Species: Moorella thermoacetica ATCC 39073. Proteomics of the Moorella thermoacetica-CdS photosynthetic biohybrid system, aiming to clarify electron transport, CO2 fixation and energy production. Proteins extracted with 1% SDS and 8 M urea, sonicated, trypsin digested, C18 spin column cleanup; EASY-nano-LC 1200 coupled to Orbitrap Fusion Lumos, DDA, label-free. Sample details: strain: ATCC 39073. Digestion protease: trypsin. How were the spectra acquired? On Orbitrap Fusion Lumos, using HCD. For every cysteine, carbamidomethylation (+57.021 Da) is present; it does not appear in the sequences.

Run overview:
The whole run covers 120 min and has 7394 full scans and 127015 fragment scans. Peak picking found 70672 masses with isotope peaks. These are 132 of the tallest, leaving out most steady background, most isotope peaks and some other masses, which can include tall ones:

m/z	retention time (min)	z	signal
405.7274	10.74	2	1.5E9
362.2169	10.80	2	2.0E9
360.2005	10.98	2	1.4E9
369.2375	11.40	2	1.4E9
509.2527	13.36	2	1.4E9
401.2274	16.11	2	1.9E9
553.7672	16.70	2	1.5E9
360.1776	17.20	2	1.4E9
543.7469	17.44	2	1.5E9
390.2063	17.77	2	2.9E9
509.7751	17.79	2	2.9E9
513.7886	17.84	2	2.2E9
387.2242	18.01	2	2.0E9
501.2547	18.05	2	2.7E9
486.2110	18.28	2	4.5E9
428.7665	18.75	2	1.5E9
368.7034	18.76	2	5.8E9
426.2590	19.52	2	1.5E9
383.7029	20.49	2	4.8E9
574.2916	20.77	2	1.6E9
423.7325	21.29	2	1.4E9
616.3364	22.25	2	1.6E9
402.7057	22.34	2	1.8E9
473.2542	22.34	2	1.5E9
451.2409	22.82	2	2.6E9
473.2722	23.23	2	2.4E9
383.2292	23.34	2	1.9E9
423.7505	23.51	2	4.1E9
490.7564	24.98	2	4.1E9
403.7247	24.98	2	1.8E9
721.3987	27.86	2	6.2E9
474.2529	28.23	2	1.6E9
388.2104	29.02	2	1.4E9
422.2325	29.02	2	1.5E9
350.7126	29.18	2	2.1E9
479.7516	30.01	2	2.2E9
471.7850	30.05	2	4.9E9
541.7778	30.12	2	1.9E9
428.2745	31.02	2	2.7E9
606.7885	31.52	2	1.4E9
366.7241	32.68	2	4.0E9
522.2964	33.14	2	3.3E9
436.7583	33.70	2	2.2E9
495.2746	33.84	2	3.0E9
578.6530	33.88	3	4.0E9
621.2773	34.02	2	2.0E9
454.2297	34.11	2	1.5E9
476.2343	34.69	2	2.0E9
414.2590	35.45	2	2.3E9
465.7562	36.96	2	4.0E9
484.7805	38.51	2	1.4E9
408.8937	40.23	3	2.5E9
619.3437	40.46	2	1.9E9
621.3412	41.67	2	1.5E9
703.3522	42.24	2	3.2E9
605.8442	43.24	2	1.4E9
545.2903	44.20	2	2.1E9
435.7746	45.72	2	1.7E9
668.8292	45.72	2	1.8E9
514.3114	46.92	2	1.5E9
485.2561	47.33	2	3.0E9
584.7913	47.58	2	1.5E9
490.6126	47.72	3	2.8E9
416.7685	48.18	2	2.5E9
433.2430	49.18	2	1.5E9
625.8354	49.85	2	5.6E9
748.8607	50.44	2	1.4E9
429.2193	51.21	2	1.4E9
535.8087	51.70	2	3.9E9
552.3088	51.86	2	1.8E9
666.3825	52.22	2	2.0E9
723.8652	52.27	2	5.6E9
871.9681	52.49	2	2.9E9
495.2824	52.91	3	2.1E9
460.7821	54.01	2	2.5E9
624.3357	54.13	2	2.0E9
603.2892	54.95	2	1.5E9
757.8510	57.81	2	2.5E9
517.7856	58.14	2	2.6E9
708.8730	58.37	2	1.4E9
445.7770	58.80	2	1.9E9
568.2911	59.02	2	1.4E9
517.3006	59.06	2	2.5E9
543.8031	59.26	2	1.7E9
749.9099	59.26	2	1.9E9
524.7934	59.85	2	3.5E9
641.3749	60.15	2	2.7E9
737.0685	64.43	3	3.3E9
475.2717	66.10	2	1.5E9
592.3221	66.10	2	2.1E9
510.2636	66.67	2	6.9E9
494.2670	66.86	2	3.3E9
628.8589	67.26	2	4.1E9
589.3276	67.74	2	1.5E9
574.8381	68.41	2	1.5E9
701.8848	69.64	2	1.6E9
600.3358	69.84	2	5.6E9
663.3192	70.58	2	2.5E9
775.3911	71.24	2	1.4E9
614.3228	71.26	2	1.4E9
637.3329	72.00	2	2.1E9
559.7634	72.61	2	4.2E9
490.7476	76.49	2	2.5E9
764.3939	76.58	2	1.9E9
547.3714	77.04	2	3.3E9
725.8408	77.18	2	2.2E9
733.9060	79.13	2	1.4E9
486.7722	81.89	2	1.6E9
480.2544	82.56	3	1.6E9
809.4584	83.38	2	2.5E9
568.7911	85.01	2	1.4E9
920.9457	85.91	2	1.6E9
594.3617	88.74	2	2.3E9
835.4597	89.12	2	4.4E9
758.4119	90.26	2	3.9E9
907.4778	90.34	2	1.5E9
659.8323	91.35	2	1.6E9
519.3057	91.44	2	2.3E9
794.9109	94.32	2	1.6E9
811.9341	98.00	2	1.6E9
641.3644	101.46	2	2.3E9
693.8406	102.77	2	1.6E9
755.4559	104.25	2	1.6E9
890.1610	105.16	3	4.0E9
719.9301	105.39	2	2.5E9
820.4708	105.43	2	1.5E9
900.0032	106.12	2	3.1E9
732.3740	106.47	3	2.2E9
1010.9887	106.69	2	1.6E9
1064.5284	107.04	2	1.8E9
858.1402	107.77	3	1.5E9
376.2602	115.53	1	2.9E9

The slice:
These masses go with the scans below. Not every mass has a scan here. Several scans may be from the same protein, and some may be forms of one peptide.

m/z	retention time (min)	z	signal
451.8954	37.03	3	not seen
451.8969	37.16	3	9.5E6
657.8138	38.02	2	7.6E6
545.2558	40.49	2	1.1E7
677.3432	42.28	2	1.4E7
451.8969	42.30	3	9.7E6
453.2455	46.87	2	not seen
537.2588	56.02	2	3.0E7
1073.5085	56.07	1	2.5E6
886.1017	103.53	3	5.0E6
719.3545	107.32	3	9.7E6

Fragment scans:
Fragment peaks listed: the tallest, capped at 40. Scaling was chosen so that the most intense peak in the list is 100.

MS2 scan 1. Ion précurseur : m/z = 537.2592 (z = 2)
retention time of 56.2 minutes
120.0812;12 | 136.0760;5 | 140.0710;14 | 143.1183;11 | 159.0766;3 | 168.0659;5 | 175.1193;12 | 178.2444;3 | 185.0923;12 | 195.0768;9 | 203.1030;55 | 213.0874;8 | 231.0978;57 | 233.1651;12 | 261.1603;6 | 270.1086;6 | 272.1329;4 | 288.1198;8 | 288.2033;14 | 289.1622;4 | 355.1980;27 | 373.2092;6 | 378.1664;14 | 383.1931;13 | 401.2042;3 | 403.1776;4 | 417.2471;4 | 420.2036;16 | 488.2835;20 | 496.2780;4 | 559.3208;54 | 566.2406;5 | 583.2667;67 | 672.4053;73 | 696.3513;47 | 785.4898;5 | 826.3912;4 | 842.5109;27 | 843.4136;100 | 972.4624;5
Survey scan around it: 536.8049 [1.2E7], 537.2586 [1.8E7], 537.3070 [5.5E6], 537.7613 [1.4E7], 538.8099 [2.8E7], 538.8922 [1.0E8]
Likeliest peptide: TEFLYMNR
Est. probability: 99%
Annotated peaks: 175.1193 [y1]; 289.1622 [y2]; 420.2036 [y3]; 583.2667 [y4]; 696.3513 [y5]; 843.4136 [y6]; 972.4624 [y7]; 231.0978 [b2]; 378.1664 [b3]; 272.1329 [y2-NH3]; 403.1776 [y3-NH3]; 566.2406 [y4-NH3]; 826.3912 [y6-NH3]; 213.0874 [b2-H2O]; 203.1030 [a2]; 233.1651 [FL-CO internal]; 261.1603 [FL internal]; 120.0812 [imm. F]; 136.0760 [imm. Y]
Likely also present: ETGILAAELR/2 at m/z 536.80, with 288.1198 [b3]; 288.2033 [y2]; 401.2042 [b4]; 417.2471 [y3]; 488.2835 [y4]; 559.3208 [y5]; 672.4053 [y6]; 785.4898 [y7]; 842.5109 [y8]

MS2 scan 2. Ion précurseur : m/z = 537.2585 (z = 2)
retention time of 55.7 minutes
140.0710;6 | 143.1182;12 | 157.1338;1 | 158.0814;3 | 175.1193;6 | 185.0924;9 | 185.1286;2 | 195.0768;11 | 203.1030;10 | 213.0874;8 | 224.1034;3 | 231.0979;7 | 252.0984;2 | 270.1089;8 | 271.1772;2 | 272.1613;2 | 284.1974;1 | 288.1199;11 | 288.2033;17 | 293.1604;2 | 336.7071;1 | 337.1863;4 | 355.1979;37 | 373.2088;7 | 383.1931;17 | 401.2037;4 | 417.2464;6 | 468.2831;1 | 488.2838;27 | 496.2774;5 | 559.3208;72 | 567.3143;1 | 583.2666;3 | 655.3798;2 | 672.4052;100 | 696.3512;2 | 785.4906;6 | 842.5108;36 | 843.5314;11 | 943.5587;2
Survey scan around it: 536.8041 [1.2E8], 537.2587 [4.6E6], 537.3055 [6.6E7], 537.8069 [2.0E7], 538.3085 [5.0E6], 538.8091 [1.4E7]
The same precursor as scan 1. Shared peaks include that scan's b2, y1, y4 and y5.
Likeliest peptide: TEFLYMNR
Est. probability: 65%
Other contenders: TEFLFM[Oxidation]NR (25%)
The evidence is split between these peptides.
Annotated peaks for the first candidate: 175.1193 [y1]; 583.2666 [y4]; 696.3512 [y5]; 231.0979 [b2]; 213.0874 [b2-H2O]; 203.1030 [a2]
Likely also present: ETGILAAELR/2 at m/z 536.80, with 288.1199 [b3]; 288.2033 [y2]; 401.2037 [b4]; 417.2464 [y3]; 488.2838 [y4]; 559.3208 [y5]; 672.4052 [y6]; 785.4906 [y7]; 842.5108 [y8]; 943.5587 [y9]

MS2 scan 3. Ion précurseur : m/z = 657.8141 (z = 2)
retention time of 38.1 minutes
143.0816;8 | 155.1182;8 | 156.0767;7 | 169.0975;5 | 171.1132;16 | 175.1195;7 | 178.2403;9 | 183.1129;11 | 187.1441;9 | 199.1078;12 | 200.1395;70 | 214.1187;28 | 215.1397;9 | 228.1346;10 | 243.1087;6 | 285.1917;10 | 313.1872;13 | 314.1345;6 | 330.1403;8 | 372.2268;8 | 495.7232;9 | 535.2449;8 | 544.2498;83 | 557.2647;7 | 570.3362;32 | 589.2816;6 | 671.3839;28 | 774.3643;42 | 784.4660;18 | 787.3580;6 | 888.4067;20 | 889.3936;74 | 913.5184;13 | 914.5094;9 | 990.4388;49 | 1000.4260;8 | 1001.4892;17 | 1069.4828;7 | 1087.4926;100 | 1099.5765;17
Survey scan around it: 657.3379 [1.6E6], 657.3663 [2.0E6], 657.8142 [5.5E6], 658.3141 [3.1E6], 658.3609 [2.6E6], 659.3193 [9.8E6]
Likeliest peptide: NLPTN[Deamidated]GQNNWR
Est. probability: 98%
Annotated peaks: 175.1195 [y1]; 589.2816 [y4]; 774.3643 [y6]; 889.3936 [y7]; 990.4388 [y8]; 495.7232 [y8 2+]; 1087.4926 [y9]; 544.2498 [y9 2+]; 228.1346 [b2]; 1069.4828 [y9-H2O]; 535.2449 [y9-H2O 2+]; 200.1395 [a2]; 171.1132 [PT-CO internal]; 199.1078 [PT internal]; 243.1087 [QN internal]; 314.1345 [PTN[Deamidated] internal]

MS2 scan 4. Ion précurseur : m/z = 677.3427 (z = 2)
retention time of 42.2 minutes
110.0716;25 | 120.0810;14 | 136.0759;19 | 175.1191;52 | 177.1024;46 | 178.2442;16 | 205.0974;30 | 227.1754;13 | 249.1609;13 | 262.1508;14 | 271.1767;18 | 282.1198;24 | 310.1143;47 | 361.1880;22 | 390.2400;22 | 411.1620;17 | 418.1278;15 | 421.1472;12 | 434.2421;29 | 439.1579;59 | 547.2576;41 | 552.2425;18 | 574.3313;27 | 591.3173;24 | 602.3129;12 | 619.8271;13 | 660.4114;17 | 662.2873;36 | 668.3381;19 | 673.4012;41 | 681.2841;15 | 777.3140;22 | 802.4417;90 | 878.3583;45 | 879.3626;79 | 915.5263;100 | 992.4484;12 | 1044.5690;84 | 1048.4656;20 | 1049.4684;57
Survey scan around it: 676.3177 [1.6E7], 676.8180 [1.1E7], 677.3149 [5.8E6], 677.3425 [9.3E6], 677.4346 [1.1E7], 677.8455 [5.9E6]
Likeliest peptide: DGHEIEVATNLR
Est. probability: 99%
Annotated peaks: 175.1191 [y1]; 574.3313 [y5]; 673.4012 [y6]; 802.4417 [y7]; 915.5263 [y8]; 1044.5690 [y9]; 591.3173 [y10 2+]; 619.8271 [y11 2+]; 310.1143 [b3]; 439.1579 [b4]; 552.2425 [b5]; 681.2841 [b6]; 271.1767 [y2-NH3]; 421.1472 [b4-H2O]; 1048.4656 [b10-H2O]; 282.1198 [a3]; 411.1620 [a4]; 668.3381 [precursor-H2O 2+]; 110.0716 [imm. H]

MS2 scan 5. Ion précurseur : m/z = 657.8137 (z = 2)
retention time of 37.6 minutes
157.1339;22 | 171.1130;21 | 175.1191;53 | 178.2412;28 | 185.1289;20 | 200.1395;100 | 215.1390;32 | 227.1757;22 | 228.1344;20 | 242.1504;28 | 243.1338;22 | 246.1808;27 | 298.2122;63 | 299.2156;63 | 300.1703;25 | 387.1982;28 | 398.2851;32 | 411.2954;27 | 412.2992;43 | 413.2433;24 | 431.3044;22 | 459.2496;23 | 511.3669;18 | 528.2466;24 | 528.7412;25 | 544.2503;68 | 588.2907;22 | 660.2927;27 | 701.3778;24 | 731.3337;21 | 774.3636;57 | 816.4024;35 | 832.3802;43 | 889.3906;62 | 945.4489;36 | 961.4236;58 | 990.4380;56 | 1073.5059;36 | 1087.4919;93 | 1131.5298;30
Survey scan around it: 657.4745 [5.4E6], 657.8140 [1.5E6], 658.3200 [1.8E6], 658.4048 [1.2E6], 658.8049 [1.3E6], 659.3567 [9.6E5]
The same precursor as scan 3 and at about the same time. Shared peaks include that scan's b2, y1, y6, y7, y8, y9 and y9 2+.
Likeliest peptide: NLPTN[Deamidated]GQNNWR
Est. probability: 99%
Annotated peaks: 175.1191 [y1]; 774.3636 [y6]; 889.3906 [y7]; 990.4380 [y8]; 1087.4919 [y9]; 544.2503 [y9 2+]; 228.1344 [b2]; 200.1395 [a2]

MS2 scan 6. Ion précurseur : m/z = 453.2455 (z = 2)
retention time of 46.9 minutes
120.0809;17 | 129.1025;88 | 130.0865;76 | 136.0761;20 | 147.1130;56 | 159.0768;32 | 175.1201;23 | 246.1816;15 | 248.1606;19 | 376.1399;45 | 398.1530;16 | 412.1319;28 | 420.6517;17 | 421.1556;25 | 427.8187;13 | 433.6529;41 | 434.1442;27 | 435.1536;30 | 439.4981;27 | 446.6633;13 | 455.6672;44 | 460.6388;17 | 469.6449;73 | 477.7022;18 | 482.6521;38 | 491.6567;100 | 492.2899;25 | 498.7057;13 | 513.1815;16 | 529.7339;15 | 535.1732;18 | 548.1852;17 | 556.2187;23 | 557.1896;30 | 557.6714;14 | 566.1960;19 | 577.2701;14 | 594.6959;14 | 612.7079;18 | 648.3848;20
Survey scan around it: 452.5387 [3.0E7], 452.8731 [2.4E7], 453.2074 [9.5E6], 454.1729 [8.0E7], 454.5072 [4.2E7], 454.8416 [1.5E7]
Likeliest peptide: GAEGVGLFR
Est. probability: 60%
Annotated peaks: 175.1201 [y1]; 492.2899 [y4]; 648.3848 [y6]; 120.0809 [imm. F]

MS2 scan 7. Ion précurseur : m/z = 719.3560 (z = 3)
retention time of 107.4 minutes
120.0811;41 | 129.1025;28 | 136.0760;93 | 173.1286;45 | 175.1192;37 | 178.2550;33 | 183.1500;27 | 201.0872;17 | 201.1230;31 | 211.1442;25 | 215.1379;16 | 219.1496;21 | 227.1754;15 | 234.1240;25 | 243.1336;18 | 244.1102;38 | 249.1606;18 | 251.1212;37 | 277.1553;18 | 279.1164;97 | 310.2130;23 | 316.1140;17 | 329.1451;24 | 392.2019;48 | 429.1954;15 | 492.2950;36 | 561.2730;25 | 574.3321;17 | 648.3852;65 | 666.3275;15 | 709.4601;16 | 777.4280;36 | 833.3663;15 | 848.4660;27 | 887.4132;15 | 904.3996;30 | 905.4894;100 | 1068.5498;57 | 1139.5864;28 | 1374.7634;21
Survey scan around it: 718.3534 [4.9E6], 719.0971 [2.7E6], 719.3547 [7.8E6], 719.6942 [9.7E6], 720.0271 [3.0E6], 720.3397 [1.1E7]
Likeliest peptide: NFEEAELALAYGAEGVGLFR
Est. probability: 90%
Annotated peaks: 175.1192 [y1]; 492.2950 [y4]; 648.3852 [y6]; 777.4280 [y7]; 848.4660 [y8]; 905.4894 [y9]; 1068.5498 [y10]; 1139.5864 [y11]; 833.3663 [b7]; 904.3996 [b8]; 574.3321 [y5-NH3]; 244.1102 [b2-H2O]; 234.1240 [a2]; 201.0872 [EA internal]; 215.1379 [EL-CO internal]; 243.1336 [EL internal]; 120.0811 [imm. F]; 136.0760 [imm. Y]

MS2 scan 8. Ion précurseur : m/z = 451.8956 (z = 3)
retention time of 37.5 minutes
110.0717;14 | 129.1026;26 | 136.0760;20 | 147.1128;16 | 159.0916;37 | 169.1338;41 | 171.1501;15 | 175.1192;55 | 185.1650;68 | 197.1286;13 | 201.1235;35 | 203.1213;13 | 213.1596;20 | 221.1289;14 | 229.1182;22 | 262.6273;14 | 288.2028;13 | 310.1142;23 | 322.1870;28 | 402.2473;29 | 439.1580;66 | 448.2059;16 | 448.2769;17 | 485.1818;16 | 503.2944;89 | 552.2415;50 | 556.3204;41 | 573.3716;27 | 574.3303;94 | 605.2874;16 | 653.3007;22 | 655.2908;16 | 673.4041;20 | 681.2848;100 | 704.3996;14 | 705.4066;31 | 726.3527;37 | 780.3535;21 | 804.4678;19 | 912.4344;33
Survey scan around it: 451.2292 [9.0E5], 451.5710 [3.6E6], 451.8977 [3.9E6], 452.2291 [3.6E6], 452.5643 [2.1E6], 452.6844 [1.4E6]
The same neutral mass as scan 4, in a different charge state, but 5 min earlier. Recurring here: that scan's b3, b4, b5, b6, y1, y5 and y6.
Likeliest peptide: DGHEIEVATNLR
Est. probability: 99%
Annotated peaks: 175.1192 [y1]; 288.2028 [y2]; 402.2473 [y3]; 503.2944 [y4]; 574.3303 [y5]; 673.4041 [y6]; 310.1142 [b3]; 439.1580 [b4]; 552.2415 [b5]; 681.2848 [b6]; 780.3535 [b7]; 556.3204 [y5-H2O]; 201.1235 [EV-CO internal]; 229.1182 [EV internal]; 110.0717 [imm. H]

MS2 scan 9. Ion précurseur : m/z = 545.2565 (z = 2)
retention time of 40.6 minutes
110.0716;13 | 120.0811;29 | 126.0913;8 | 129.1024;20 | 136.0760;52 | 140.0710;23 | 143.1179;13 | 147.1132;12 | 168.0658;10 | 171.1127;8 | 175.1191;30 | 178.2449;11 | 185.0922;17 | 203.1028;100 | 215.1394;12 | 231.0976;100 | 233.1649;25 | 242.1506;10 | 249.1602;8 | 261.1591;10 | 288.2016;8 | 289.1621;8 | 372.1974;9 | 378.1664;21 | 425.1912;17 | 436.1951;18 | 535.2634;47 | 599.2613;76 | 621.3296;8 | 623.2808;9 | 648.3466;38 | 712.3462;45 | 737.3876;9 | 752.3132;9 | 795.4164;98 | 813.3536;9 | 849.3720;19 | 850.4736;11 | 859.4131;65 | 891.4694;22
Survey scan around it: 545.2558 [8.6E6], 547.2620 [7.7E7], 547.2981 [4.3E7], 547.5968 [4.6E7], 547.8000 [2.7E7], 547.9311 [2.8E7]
Compared with scan 1, this peptide measures about 15.99 Da heavier. The peaks in common include scan 1's b2, b3, y1 and y2. Moved by the same mass: that scan's y3 to 436.1951, y4 to 599.2613, y5 to 712.3462, y6 to 859.4131.
Likeliest peptide: TEFLYM[Oxidation]NR
Est. probability: 99%
Annotated peaks: 175.1191 [y1]; 289.1621 [y2]; 436.1951 [y3]; 599.2613 [y4]; 712.3462 [y5]; 859.4131 [y6]; 231.0976 [b2]; 378.1664 [b3]; 372.1974 [y3-CH4SO]; 535.2634 [y4-CH4SO]; 648.3466 [y5-CH4SO]; 795.4164 [y6-CH4SO]; 203.1028 [a2]; 233.1649 [FL-CO internal]; 261.1591 [FL internal]; 120.0811 [imm. F]; 136.0760 [imm. Y]

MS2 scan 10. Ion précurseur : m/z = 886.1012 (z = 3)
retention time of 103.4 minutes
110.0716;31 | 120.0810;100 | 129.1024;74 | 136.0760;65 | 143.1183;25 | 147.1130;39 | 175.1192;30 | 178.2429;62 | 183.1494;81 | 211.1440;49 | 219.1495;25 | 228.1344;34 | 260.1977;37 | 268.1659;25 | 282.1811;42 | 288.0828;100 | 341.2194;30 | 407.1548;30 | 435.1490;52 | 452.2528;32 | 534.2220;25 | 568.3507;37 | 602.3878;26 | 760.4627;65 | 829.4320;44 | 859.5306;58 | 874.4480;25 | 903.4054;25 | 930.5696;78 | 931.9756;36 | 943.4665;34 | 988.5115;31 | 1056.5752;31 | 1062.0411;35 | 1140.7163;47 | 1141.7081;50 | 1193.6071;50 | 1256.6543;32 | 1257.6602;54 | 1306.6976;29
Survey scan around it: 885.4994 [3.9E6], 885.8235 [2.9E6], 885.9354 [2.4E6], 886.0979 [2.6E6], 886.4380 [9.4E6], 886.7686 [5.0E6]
Likeliest peptide: DGDFVFIDGNNGVIHLNPDVEEIK
Est. probability: 99%
Annotated peaks: 147.1130 [y1]; 260.1977 [y2]; 829.4320 [y7]; 943.4665 [y8]; 1056.5752 [y9]; 1193.6071 [y10]; 1306.6976 [y11]; 874.4480 [y16 2+]; 931.9756 [y17 2+]; 988.5115 [y18 2+]; 1062.0411 [y19 2+]; 288.0828 [b3]; 435.1490 [b4]; 534.2220 [b5]; 129.1024 [y1-H2O]; 407.1548 [a4]; 110.0716 [imm. H]; 120.0810 [imm. F]

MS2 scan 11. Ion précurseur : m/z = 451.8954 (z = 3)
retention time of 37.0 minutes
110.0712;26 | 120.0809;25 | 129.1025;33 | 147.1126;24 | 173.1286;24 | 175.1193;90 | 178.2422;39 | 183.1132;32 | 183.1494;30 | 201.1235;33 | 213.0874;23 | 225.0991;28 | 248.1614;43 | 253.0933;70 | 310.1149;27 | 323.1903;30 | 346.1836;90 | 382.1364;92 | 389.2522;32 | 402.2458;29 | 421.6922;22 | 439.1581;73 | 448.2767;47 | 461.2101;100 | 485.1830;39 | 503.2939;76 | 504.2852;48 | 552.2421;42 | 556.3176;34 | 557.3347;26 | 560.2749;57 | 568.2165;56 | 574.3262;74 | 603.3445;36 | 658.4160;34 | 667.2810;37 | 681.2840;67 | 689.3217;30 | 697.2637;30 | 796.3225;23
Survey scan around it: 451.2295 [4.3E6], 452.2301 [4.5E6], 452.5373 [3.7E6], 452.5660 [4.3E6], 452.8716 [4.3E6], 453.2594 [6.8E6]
Same precursor as scan 8 and at about the same time. Recurring here: that scan's b3, b4, b5, b6, y1, y3, y4 and y5.
Likeliest peptide: DGHEIEVATNLR
Est. probability: 99%
Annotated peaks: 175.1193 [y1]; 402.2458 [y3]; 503.2939 [y4]; 574.3262 [y5]; 310.1149 [b3]; 439.1581 [b4]; 552.2421 [b5]; 681.2840 [b6]; 556.3176 [y5-H2O]; 110.0712 [imm. H]
Likely also present: DHEWVEVDGNR/3 at m/z 452.54, with 253.0933 [b2]; 346.1836 [y3]; 382.1364 [b3]; 461.2101 [y4]; 560.2749 [y5]; 568.2165 [b4]; 667.2810 [b5]; 689.3217 [y6]; 796.3225 [b6]

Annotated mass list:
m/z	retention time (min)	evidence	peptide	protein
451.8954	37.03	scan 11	DGHEIEVATNLR	Phosphoenolpyruvate-protein phosphotransferase (Q2RMI3)
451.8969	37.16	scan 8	DGHEIEVATNLR	Phosphoenolpyruvate-protein phosphotransferase (Q2RMI3)
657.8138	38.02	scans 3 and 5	NLPTN[Deamidated]GQNNWR	Phosphoenolpyruvate-protein phosphotransferase (Q2RMI3)
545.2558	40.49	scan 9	TEFLYM[Oxidation]NR	Phosphoenolpyruvate-protein phosphotransferase (Q2RMI3)
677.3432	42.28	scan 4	DGHEIEVATNLR	Phosphoenolpyruvate-protein phosphotransferase (Q2RMI3)
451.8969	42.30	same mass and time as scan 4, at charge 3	DGHEIEVATNLR	Phosphoenolpyruvate-protein phosphotransferase (Q2RMI3)
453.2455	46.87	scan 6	GAEGVGLFR (uncertain)	Phosphoenolpyruvate-protein phosphotransferase (Q2RMI3), if the peptide is right
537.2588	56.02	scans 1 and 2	TEFLYMNR	Phosphoenolpyruvate-protein phosphotransferase (Q2RMI3)
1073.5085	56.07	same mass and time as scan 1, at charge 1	TEFLYMNR	Phosphoenolpyruvate-protein phosphotransferase (Q2RMI3)
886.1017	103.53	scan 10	DGDFVFIDGNNGVIHLNPDVEEIK	Phosphoenolpyruvate-protein phosphotransferase (Q2RMI3)
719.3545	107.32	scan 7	NFEEAELALAYGAEGVGLFR	Phosphoenolpyruvate-protein phosphotransferase (Q2RMI3)

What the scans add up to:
- Scans 1, 3, 4, 5, 7, 8, 9, 10 and 11: 5 peptides of Phosphoenolpyruvate-protein phosphotransferase (Moth_0016, Q2RMI3). These scans cover residues 215-249 and 265-304 of its 569 residues. Scans 2 and 6 may belong here too.